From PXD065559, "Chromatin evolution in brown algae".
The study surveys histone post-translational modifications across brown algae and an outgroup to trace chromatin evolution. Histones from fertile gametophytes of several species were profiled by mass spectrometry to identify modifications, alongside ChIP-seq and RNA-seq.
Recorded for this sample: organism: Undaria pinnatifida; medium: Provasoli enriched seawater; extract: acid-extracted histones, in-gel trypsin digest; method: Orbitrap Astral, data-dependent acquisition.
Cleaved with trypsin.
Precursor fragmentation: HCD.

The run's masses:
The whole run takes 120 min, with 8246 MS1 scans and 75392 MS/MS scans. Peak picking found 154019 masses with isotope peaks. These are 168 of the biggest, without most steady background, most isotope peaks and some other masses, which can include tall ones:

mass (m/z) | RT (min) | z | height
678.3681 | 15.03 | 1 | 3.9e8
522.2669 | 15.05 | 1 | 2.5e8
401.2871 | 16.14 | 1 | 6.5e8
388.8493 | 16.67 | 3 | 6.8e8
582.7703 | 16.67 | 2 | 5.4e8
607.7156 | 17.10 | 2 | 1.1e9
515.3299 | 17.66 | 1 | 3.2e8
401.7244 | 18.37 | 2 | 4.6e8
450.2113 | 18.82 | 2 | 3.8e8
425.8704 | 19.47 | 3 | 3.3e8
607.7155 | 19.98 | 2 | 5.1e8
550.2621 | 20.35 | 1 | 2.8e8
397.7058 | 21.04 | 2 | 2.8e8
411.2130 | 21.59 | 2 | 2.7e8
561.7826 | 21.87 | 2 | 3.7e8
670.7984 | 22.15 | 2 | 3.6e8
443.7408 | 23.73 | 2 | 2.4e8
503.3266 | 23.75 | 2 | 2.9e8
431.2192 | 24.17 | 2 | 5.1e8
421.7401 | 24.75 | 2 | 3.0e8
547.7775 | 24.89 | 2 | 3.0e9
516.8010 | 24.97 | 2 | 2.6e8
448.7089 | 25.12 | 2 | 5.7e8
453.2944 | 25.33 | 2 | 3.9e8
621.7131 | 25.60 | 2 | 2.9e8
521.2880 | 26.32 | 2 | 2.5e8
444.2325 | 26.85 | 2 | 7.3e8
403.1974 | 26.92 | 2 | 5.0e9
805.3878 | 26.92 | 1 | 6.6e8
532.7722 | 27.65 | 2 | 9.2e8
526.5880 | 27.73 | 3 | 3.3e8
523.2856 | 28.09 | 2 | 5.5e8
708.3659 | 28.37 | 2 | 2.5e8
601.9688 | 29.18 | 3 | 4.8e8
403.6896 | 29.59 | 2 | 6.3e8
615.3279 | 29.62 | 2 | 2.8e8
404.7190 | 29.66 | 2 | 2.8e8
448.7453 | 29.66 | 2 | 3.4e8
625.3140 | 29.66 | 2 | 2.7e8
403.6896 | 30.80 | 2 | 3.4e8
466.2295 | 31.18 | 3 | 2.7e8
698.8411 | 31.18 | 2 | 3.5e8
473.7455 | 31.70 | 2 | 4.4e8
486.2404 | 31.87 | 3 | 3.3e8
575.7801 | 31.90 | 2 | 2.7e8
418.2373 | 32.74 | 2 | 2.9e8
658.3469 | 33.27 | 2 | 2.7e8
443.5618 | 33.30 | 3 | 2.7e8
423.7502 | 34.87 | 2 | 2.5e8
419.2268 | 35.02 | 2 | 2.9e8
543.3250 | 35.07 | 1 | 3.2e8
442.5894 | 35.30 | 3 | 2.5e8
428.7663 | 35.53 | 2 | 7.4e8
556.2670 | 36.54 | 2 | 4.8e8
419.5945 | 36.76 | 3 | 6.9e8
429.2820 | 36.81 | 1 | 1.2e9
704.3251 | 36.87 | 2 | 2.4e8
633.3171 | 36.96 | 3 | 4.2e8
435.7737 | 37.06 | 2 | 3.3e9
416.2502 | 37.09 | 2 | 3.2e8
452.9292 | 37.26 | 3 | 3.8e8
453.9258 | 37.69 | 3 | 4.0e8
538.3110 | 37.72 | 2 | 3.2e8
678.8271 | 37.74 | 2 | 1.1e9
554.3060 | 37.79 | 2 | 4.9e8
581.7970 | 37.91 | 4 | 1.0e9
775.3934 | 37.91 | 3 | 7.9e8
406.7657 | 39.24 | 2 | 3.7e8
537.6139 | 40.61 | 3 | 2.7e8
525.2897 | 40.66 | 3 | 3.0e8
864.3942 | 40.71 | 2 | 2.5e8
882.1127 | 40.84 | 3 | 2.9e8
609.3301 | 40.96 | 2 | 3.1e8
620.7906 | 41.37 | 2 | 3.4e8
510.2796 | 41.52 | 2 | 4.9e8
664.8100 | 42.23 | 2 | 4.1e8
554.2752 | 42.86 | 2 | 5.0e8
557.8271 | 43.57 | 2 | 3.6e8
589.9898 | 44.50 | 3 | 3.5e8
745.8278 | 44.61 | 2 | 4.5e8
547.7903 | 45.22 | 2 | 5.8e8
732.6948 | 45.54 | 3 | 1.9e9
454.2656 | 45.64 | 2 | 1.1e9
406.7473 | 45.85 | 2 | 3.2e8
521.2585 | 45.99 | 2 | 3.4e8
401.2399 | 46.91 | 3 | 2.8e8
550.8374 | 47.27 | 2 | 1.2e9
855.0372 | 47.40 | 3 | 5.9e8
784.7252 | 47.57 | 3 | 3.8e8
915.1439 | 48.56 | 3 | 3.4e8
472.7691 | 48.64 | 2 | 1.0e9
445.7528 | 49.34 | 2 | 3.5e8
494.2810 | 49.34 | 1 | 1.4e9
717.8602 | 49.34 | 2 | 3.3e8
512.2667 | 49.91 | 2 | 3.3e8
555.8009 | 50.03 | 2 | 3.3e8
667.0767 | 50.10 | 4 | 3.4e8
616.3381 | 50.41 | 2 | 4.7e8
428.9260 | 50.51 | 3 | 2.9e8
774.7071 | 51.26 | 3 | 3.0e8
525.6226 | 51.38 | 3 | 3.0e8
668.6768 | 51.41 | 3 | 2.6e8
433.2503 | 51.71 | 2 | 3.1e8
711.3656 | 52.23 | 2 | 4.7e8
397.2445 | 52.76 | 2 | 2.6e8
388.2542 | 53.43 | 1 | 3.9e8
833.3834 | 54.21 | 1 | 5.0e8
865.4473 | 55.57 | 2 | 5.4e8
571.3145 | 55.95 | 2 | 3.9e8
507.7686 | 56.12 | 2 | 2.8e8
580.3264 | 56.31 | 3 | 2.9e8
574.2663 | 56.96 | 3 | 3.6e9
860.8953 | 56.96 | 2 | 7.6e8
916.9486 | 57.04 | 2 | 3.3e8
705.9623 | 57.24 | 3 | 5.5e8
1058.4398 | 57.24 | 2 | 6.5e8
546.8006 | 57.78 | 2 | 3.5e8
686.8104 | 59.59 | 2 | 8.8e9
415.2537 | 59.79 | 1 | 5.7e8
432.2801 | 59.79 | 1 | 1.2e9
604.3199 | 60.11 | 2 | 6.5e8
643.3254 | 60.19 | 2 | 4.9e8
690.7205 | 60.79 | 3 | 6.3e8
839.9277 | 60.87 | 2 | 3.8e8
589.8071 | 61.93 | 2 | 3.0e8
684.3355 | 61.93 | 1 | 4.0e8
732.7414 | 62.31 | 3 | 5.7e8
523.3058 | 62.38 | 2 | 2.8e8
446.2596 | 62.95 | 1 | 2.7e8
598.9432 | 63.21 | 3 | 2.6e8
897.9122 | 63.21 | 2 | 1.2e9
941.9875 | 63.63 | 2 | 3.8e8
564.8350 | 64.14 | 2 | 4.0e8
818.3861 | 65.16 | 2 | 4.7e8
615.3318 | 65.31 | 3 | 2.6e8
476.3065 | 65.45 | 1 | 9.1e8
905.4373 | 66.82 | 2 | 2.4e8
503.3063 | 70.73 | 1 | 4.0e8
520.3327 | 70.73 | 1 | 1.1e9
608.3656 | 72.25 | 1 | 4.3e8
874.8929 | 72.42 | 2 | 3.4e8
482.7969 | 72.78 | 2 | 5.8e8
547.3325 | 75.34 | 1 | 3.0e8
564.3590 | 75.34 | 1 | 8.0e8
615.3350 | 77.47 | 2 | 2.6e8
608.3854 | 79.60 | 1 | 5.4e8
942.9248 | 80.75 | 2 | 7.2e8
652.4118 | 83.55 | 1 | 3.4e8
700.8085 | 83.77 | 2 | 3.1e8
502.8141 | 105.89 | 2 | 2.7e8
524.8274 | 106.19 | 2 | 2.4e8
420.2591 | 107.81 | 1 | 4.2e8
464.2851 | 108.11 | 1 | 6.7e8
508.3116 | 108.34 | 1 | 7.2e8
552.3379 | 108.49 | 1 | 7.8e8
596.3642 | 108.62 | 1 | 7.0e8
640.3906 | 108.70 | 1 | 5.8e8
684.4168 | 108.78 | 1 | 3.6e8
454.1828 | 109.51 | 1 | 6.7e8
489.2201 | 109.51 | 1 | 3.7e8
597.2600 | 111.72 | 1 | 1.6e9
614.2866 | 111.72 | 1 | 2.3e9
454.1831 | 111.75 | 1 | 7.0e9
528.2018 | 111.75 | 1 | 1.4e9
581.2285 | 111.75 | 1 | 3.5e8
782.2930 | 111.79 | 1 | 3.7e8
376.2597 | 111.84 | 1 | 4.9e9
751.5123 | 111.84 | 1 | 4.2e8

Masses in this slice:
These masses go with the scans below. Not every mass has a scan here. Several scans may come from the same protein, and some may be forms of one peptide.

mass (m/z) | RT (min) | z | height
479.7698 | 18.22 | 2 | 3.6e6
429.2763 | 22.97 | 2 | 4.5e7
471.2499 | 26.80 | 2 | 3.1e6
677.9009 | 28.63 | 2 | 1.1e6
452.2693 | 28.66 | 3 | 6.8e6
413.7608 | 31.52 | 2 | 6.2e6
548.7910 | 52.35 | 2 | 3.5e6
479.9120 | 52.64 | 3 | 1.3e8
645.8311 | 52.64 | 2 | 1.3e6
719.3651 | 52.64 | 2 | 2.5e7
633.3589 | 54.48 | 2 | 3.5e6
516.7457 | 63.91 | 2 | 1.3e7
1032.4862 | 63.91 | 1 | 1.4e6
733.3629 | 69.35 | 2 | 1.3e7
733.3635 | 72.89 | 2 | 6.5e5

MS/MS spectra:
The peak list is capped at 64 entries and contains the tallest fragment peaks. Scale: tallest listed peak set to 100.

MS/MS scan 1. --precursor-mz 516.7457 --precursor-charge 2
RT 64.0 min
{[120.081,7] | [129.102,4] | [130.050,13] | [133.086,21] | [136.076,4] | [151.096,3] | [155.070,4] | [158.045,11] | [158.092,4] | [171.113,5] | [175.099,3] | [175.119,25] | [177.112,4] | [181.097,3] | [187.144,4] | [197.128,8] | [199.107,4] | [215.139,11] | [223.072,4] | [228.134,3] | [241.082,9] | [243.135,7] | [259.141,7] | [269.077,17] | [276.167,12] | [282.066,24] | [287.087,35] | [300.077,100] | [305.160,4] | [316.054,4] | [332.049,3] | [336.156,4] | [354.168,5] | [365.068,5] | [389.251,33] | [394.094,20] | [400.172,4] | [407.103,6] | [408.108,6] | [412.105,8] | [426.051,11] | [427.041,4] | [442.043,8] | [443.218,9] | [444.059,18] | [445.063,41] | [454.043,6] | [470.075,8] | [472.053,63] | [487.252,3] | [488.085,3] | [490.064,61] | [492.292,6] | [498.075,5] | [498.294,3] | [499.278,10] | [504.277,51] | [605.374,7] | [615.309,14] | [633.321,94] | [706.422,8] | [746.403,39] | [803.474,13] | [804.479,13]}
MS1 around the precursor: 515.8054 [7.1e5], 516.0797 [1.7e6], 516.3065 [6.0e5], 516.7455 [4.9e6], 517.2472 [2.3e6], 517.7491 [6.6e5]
Proposed sequence: [Formyl]-EELEDLTR (90%)
Matched peaks: 175.119 y1; 276.167 y2; 389.251 y3; 504.277 y4; 633.321 y5; 746.403 y6; 158.045 b1; 287.087 b2; 400.172 b3; 158.092 y1-NH3; 259.141 y2-NH3; 487.252 y4-NH3; 615.309 y5-H2O; 269.077 b2-H2O; 130.050 a1

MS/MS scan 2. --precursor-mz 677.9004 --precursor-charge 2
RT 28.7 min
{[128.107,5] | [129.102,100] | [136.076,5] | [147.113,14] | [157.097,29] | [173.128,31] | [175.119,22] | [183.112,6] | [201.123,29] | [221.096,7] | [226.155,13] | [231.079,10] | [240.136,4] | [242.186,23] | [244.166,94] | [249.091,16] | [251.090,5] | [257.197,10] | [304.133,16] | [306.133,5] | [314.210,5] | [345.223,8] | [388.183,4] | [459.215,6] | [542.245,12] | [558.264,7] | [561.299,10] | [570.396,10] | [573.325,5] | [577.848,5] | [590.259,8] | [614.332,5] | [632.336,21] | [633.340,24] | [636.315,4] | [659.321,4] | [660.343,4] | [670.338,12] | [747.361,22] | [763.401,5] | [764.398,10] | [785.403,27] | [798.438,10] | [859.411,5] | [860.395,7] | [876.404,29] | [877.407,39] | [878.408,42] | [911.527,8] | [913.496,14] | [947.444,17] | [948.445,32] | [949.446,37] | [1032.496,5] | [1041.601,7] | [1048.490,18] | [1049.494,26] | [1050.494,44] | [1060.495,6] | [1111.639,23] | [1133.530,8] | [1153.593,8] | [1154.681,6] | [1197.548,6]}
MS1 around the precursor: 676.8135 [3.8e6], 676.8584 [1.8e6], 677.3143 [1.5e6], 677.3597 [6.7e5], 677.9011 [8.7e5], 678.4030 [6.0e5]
Proposed sequence: SILKKPDLTDPK (99%)
Matched peaks: 147.113 y1; 244.166 y2; 573.325 y5; 785.403 y7; 913.496 y8; 1041.601 y9; 1154.681 y10; 577.848 y10++; 201.123 b2; 314.210 b3; 570.396 b5; 1111.639 b10; 129.102 y1-H2O; 226.155 y2-H2O; 670.338 y6-H2O; 183.112 b2-H2O; 173.128 a2; 542.245 PDLTD internal

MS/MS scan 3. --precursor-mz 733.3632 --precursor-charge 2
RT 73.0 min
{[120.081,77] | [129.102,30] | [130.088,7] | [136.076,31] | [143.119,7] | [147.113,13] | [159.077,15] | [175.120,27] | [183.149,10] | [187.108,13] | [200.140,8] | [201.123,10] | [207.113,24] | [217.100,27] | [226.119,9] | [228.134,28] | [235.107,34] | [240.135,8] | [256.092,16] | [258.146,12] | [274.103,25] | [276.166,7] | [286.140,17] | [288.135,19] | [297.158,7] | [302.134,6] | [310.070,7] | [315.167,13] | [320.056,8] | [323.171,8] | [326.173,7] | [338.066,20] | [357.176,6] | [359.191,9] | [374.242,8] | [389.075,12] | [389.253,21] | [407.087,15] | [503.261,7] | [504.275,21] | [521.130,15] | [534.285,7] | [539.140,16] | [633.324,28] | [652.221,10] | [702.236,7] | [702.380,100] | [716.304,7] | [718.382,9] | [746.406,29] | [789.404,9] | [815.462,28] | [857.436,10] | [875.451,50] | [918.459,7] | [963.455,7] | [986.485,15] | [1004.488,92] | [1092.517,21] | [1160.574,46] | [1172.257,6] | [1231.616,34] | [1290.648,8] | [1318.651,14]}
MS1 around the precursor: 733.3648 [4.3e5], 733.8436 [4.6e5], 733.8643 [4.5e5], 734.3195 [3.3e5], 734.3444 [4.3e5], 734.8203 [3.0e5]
Against scan 1, this peptide measures about 433.23 Da heavier. The peaks in common include that scan's y1, y2, y3, y4, y5 and y6.
Proposed sequence: FSAK[Formyl]EELEDLTR (90%)
Matched peaks: 175.120 y1; 276.166 y2; 389.253 y3; 504.275 y4; 633.324 y5; 746.406 y6; 875.451 y7; 1004.488 y8; 1160.574 y9; 1231.616 y10; 1318.651 y11; 235.107 b2; 857.436 y7-H2O; 986.485 y8-H2O; 217.100 b2-H2O; 288.135 b3-H2O; 207.113 a2; 159.077 SA internal; 200.140 AK[Formyl]-CO internal; 228.134 AK[Formyl] internal; 258.146 K[Formyl]E-CO internal; 286.140 K[Formyl]E internal; 297.158 SAK[Formyl]-H2O internal; 315.167 SAK[Formyl] internal; 357.176 AK[Formyl]E internal; 120.081 immonium F

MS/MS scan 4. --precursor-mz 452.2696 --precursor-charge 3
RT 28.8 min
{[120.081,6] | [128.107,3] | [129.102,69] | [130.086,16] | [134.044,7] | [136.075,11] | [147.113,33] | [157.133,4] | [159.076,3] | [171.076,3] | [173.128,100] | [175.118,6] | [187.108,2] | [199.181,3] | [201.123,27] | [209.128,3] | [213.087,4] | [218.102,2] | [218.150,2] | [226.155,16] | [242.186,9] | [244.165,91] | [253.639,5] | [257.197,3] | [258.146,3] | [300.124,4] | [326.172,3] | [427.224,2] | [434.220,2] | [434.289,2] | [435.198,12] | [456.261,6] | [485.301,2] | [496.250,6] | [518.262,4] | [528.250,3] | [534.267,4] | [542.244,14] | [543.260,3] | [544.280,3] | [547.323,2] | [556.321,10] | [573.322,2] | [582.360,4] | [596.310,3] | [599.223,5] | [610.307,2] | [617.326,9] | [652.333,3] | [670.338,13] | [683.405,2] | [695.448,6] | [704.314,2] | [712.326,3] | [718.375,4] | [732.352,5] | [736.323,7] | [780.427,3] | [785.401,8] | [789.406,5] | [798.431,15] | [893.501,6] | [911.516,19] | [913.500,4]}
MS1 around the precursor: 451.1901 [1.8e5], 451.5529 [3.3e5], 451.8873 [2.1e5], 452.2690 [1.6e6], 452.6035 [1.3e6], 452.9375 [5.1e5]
The same neutral mass as scan 2, at another charge and at about the same time. Shared peaks include that scan's b2, y1, y2, y5, y7 and y8.
Proposed sequence: SILKKPDLTDPK (99%)
Matched peaks: 147.113 y1; 244.165 y2; 573.322 y5; 785.401 y7; 913.500 y8; 201.123 b2; 556.321 b10++; 129.102 y1-H2O; 130.086 y1-NH3; 226.155 y2-H2O; 670.338 y6-H2O; 173.128 a2; 213.087 PD internal; 242.186 LK internal; 257.197 KK internal; 326.172 PDL internal; 542.244 PDLTD internal

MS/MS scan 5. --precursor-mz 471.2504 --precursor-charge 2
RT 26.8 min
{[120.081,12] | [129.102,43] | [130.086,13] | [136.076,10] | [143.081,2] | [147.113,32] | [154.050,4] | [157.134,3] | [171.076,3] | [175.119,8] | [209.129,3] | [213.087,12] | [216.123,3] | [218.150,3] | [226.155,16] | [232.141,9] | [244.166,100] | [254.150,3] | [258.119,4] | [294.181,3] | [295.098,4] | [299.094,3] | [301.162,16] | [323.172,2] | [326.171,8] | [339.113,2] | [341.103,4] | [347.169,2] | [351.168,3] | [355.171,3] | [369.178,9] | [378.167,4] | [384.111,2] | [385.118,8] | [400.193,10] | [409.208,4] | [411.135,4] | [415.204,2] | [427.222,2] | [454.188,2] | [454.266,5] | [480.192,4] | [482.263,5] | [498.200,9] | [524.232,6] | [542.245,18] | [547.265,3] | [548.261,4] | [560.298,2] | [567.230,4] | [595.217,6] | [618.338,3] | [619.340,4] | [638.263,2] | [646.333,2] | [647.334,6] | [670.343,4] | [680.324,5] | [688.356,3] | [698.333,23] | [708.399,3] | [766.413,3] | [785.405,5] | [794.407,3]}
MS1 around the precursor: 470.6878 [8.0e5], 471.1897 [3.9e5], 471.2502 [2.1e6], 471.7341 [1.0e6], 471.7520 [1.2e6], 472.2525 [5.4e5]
Compared with scan 2, this peptide measures about 413.30 Da lighter. Recurring here: that scan's y1, y2 and y7. Shifted by that mass: scan 2's b10 to 698.333 (b6 here).
Proposed sequence: [Formyl]-KPDLTDPK (70%); alternatively K[Formyl]PDLTDPK (20%)
Matched peaks for the leading candidate: 147.113 y1; 244.166 y2; 688.356 y6; 785.405 y7; 254.150 b2; 369.178 b3; 482.263 b4; 698.333 b6; 130.086 y1-NH3; 670.343 y6-H2O; 351.168 b3-H2O; 680.324 b6-H2O; 129.102 a1; 226.155 a2; 454.266 a4; 213.087 PD internal; 326.171 PDL internal; 427.222 PDLT internal; 542.245 PDLTD internal

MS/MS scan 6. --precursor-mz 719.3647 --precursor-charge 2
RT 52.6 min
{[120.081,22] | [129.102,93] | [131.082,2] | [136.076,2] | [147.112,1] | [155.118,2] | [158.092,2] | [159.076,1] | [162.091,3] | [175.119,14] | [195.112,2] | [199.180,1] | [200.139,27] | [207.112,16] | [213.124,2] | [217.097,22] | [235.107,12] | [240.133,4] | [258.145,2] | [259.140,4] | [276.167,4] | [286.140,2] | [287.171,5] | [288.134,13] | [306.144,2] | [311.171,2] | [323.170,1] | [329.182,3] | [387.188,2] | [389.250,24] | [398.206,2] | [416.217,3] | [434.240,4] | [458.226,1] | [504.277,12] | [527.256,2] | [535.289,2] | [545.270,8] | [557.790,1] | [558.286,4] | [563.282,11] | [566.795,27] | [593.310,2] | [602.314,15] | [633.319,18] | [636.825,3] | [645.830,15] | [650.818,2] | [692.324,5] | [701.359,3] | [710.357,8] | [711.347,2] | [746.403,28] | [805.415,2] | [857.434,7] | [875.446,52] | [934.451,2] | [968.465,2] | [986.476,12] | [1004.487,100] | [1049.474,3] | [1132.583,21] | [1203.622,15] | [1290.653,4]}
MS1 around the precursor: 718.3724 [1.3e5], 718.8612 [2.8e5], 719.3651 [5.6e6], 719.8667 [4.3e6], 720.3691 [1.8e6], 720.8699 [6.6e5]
Compared with scan 3, the neutral mass is about 28.00 Da lighter. Shared peaks include that scan's y1, y2, y3, y4, y5, y6, y7 and y8. Shifted by that mass: that scan's y9 to 1132.583, y10 to 1203.622, y11 to 1290.653.
Proposed sequence: FSAKEELEDLTR (99%)
Matched peaks: 175.119 y1; 276.167 y2; 389.250 y3; 504.277 y4; 633.319 y5; 746.403 y6; 875.446 y7; 1004.487 y8; 1132.583 y9; 566.795 y9++; 1203.622 y10; 602.314 y10++; 1290.653 y11; 645.830 y11++; 235.107 b2; 306.144 b3; 434.240 b4; 563.282 b5; 692.324 b6; 805.415 b7; 934.451 b8; 1049.474 b9; 158.092 y1-NH3; 259.140 y2-NH3; 857.434 y7-H2O; 986.476 y8-H2O; 557.790 y9-H2O++; 558.286 y9-NH3++; 593.310 y10-H2O++; 636.825 y11-H2O++; 217.097 b2-H2O; 288.134 b3-H2O; 545.270 b5-H2O; 207.112 a2; 535.289 a5; 710.357 p-H2O++; 131.082 SA-CO internal; 159.076 SA internal; 200.139 AK internal; 240.133 KE-H2O internal; 258.145 KE internal; 287.171 SAK internal; 311.171 AKE-H2O internal; 329.182 AKE internal; 387.188 KEE internal; 458.226 AKEE internal; 120.081 immonium F

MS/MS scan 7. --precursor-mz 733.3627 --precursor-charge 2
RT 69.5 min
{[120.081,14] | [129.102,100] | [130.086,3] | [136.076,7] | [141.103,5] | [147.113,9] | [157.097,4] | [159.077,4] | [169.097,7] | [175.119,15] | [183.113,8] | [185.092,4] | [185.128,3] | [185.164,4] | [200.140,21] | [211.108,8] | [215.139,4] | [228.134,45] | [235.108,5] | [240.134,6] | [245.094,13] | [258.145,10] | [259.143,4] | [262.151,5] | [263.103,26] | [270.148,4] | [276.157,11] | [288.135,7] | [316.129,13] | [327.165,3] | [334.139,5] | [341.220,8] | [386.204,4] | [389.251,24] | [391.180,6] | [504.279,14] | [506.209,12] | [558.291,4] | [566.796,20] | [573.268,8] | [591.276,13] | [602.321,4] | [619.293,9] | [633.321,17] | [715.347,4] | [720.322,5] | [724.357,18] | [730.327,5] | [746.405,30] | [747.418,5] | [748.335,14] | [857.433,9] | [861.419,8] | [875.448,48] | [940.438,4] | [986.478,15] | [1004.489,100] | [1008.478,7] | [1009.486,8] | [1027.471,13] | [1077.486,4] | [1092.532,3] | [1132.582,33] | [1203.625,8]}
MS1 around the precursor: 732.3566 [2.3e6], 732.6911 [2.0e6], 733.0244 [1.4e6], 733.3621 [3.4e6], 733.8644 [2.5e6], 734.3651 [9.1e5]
The same precursor as scan 3, but 4 min earlier. A modification may sit on another residue here, which would move the fragments between the two sites. The peaks in common include scan 3's y1, y3, y4, y5, y6, y7 and y8.
Proposed sequence: [Formyl]-FSAKEELEDLTR (80%); alternatively FS[Formyl]AKEELEDLTR (10%)
Matched peaks for the leading candidate: 175.119 y1; 389.251 y3; 504.279 y4; 633.321 y5; 746.405 y6; 875.448 y7; 1004.489 y8; 1132.582 y9; 566.796 y9++; 1203.625 y10; 602.321 y10++; 263.103 b2; 334.139 b3; 591.276 b5; 720.322 b6; 1077.486 b9; 259.143 y2-NH3; 857.433 y7-H2O; 986.478 y8-H2O; 245.094 b2-H2O; 316.129 b3-H2O; 573.268 b5-H2O; 235.108 a2; 724.357 p-H2O++; 159.077 SA internal; 200.140 AK internal; 215.139 LT internal; 240.134 KE-H2O internal; 258.145 KE internal; 120.081 immonium F

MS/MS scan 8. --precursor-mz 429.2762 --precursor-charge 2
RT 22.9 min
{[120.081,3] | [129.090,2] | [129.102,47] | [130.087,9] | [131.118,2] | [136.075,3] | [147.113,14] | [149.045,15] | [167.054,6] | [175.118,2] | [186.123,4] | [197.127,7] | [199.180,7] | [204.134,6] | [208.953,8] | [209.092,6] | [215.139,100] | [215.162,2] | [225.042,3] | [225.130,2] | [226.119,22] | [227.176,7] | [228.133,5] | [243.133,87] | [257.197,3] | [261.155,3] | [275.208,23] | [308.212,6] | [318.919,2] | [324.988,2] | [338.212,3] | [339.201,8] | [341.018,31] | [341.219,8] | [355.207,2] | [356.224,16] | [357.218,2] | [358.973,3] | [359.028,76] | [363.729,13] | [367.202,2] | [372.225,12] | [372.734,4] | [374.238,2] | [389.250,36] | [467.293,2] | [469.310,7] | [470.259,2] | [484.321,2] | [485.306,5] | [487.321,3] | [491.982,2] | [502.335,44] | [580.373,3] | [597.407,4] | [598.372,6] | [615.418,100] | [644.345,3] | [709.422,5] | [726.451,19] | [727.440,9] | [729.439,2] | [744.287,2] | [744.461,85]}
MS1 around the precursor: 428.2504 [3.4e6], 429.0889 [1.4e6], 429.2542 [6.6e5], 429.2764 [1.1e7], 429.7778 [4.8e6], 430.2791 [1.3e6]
Proposed sequence: IELNIKK (75%)
Matched peaks: 147.113 y1; 275.208 y2; 502.335 y4; 615.418 y5; 308.212 y5++; 744.461 y6; 372.734 y6++; 243.133 b2; 470.259 b4; 129.102 y1-H2O; 130.087 y1-NH3; 257.197 y2-H2O; 484.321 y4-H2O; 485.306 y4-NH3; 726.451 y6-H2O; 727.440 y6-NH3; 363.729 y6-H2O++; 215.139 a2; 228.133 LN internal; 341.219 LNI internal; 469.310 LNIK internal

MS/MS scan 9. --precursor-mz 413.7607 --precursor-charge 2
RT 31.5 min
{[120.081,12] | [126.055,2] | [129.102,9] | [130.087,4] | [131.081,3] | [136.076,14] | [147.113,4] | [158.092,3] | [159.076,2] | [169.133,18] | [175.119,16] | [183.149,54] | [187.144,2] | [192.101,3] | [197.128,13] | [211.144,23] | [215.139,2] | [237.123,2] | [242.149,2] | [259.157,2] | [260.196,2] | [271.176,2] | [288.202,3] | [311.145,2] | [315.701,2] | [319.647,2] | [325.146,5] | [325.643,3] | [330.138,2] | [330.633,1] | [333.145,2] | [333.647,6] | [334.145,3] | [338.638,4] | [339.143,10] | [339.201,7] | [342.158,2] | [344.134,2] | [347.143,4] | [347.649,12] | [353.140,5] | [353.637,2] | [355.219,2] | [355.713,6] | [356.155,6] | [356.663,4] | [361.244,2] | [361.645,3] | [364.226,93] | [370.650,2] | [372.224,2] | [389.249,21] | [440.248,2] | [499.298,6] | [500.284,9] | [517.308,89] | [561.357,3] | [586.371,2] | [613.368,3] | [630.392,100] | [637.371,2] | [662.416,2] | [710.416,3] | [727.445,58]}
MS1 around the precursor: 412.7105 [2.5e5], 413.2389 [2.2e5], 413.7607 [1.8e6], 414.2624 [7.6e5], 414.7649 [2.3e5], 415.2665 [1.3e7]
Proposed sequence: VPLQTLR (99%)
Matched peaks: 175.119 y1; 288.202 y2; 389.249 y3; 517.308 y4; 259.157 y4++; 630.392 y5; 315.701 y5++; 727.445 y6; 364.226 y6++; 197.128 b2; 158.092 y1-NH3; 271.176 y2-NH3; 372.224 y3-NH3; 499.298 y4-H2O; 500.284 y4-NH3; 613.368 y5-NH3; 710.416 y6-NH3; 355.219 y6-H2O++; 355.713 y6-NH3++; 169.133 a2; 183.149 PL-CO internal; 187.144 TL-CO internal; 211.144 PL internal; 215.139 TL internal; 242.149 LQ internal; 339.201 PLQ internal; 440.248 PLQT internal

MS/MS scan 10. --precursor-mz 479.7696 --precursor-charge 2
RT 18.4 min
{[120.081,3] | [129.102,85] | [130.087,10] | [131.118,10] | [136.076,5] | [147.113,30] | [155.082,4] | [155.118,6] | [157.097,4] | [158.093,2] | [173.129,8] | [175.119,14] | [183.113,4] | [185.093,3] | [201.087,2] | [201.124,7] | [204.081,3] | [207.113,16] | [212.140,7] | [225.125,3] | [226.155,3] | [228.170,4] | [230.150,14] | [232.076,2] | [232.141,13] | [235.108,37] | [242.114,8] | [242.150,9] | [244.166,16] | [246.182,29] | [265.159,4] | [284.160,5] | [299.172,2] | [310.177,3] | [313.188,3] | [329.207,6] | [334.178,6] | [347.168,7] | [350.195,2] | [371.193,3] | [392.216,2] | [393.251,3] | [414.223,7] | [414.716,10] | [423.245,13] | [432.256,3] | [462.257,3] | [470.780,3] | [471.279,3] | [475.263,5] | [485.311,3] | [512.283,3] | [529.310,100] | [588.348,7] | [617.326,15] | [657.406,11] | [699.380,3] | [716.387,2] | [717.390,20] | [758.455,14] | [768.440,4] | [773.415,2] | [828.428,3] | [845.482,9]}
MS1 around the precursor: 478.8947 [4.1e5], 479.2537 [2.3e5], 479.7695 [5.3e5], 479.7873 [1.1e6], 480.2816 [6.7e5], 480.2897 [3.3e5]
Proposed sequence: unidentified

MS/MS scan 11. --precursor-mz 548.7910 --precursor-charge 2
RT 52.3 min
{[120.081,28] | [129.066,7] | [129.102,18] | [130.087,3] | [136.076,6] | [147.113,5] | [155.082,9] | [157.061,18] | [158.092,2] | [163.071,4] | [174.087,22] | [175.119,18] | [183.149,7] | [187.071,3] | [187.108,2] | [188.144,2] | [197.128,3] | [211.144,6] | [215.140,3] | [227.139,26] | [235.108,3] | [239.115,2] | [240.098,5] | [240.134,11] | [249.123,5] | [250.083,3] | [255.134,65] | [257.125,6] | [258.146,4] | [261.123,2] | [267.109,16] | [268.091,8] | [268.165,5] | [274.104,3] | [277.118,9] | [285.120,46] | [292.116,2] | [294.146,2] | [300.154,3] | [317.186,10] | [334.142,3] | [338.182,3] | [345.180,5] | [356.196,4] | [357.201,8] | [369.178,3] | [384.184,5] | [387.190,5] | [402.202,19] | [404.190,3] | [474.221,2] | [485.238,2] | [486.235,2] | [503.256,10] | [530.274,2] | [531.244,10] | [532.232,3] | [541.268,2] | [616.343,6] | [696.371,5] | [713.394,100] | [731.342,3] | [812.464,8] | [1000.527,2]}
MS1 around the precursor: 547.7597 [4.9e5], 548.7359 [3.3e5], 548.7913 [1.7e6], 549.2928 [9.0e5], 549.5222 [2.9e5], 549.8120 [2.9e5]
Proposed sequence: [Formyl]-QQVPLVNDR (90%)
Matched peaks: 175.119 y1; 404.190 y3; 503.256 y4; 616.343 y5; 713.394 y6; 357.201 y6++; 812.464 y7; 157.061 b1; 285.120 b2; 384.184 b3; 158.092 y1-NH3; 486.235 y4-NH3; 696.371 y6-NH3; 267.109 b2-H2O; 268.091 b2-NH3; 129.066 a1; 257.125 a2; 356.196 a3; 183.149 PL-CO internal; 197.128 VP internal; 211.144 PL internal

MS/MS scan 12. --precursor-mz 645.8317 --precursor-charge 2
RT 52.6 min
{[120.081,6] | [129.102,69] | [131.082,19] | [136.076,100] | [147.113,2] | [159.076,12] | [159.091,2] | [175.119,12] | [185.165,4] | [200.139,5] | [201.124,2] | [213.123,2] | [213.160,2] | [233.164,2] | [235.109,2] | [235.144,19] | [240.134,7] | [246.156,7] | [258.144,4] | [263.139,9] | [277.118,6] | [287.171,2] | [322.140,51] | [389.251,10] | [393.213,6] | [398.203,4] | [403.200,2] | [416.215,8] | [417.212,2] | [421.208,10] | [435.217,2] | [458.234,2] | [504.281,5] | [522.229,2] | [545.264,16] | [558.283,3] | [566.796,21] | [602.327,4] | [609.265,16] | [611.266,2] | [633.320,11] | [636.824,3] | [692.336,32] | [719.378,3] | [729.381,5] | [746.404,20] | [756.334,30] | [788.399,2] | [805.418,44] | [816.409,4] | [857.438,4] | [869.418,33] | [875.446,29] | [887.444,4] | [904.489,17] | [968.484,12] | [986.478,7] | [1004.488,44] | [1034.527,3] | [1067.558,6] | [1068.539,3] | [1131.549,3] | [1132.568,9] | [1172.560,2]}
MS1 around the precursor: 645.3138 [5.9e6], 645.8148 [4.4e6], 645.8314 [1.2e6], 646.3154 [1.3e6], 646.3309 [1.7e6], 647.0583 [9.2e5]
Relative to scan 6, the neutral mass is about 147.07 Da lighter. The two peak together, so the shorter may have broken off the longer in the ion source. Recurring here: scan 6's y1, y3, y4, y5, y6, y7, y8 and y9++. Shifted by that mass: scan 6's b3 to 159.076 (b2 here), b4 to 287.171 (b3 here), b5 to 416.215 (b4 here).
Proposed sequence: SAKEELEDLTR (99%)
Matched peaks: 175.119 y1; 389.251 y3; 504.281 y4; 633.320 y5; 746.404 y6; 875.446 y7; 1004.488 y8; 566.796 y9++; 159.076 b2; 287.171 b3; 416.215 b4; 729.381 y6-NH3; 857.438 y7-H2O; 986.478 y8-H2O; 558.283 y9-NH3++; 398.203 b4-H2O; 131.082 a2; 636.824 p-H2O++

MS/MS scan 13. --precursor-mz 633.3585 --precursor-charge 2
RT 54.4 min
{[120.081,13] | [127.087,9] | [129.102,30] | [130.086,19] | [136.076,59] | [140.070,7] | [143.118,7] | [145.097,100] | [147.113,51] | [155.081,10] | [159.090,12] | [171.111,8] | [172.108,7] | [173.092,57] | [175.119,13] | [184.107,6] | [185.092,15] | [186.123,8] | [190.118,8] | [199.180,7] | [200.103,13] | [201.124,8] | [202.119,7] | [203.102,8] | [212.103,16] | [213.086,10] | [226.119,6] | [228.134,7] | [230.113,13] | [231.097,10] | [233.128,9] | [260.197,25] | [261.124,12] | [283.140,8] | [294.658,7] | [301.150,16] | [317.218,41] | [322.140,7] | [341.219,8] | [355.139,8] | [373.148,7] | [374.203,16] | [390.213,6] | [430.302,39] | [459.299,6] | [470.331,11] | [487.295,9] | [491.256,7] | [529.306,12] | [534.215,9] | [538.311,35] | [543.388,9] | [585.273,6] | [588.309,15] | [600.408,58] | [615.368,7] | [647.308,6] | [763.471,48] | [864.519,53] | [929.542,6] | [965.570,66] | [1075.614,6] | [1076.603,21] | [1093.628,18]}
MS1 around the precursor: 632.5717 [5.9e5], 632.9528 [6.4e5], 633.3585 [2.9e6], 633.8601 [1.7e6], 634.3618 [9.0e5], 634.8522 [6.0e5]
Proposed sequence: TAQTTYGILGIK (99%)
Matched peaks: 147.113 y1; 260.197 y2; 317.218 y3; 430.302 y4; 543.388 y5; 600.408 y6; 763.471 y7; 864.519 y8; 965.570 y9; 1093.628 y10; 173.092 b2; 301.150 b3; 129.102 y1-H2O; 130.086 y1-NH3; 1075.614 y10-H2O; 1076.603 y10-NH3; 538.311 y10-H2O++; 155.081 b2-H2O; 283.140 b3-H2O; 145.097 a2; 143.118 GI-CO internal; 171.111 GI internal; 172.108 AQ-CO internal; 185.092 TT-H2O internal; 200.103 AQ internal; 202.119 QT-CO internal; 203.102 TT internal; 212.103 QT-H2O internal; 230.113 QT internal; 322.140 TYG internal; 341.219 GILG internal; 136.076 immonium Y

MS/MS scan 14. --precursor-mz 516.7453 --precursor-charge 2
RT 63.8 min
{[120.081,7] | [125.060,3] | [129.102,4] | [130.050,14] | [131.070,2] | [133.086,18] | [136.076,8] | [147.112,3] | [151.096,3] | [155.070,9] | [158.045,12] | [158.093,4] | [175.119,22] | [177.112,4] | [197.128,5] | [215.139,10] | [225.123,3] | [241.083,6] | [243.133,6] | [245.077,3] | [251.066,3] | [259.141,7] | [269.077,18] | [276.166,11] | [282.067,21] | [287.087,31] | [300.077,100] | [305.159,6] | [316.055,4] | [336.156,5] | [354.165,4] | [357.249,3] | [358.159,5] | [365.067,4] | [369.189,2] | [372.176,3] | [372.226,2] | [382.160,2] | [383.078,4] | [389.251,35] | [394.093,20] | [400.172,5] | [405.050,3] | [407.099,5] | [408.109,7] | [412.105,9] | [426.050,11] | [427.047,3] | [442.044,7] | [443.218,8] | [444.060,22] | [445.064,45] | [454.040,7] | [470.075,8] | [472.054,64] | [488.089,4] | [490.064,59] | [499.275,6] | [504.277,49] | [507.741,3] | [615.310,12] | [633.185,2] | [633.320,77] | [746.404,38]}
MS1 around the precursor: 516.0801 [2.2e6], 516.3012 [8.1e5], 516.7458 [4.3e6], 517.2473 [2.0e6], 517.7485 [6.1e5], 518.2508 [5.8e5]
The same precursor as scan 1 and at about the same time. Shared peaks include scan 1's b2, b3, y1, y2, y3, y4, y5 and y6.
Proposed sequence: [Formyl]-EELEDLTR (85%)
Matched peaks: 175.119 y1; 276.166 y2; 389.251 y3; 504.277 y4; 633.320 y5; 746.404 y6; 158.045 b1; 287.087 b2; 400.172 b3; 158.093 y1-NH3; 259.141 y2-NH3; 372.226 y3-NH3; 615.310 y5-H2O; 269.077 b2-H2O; 382.160 b3-H2O; 130.050 a1; 372.176 a3; 507.741 p-H2O++; 358.159 LED internal

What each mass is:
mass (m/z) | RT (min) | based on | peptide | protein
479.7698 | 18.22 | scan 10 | unassigned | -
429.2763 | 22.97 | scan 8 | IELNIKK (uncertain) | -
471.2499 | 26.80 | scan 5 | [Formyl]-KPDLTDPK (site uncertain) | petD
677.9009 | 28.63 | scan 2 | SILKKPDLTDPK | petD
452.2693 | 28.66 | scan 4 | SILKKPDLTDPK | petD
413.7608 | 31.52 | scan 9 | VPLQTLR | rps3
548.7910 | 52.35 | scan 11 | [Formyl]-QQVPLVNDR | psbE
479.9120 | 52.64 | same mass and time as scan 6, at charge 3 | FSAKEELEDLTR | psbE
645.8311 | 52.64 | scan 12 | SAKEELEDLTR | psbE
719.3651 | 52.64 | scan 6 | FSAKEELEDLTR | psbE
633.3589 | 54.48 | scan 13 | TAQTTYGILGIK | rps3
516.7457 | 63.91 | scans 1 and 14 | [Formyl]-EELEDLTR | psbE
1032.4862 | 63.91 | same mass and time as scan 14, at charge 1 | [Formyl]-EELEDLTR | psbE
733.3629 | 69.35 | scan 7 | [Formyl]-FSAKEELEDLTR (site uncertain) | psbE
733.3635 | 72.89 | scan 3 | FSAK[Formyl]EELEDLTR | psbE

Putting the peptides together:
- Scans 1, 3, 6, 7, 11, 12 and 14: 4 peptides of Cytochrome b559 subunit alpha (psbE, A0A6B7IKF4, Scytosiphon promiscuus). These scans cover residues 62-82 of its 84 residues.
- Scans 2, 4 and 5: 2 peptides of Cytochrome b6-f complex subunit 4 (petD, A0A6B7IL20, Scytosiphon promiscuus). These scans cover residues 2-13 of its 160 residues.
- Scans 9 and 13: 2 peptides of Small ribosomal subunit protein uS3c (rps3, A0A6B7IIA0, Scytosiphon promiscuus). These scans cover residues 182-188 and 197-208 of its 222 residues.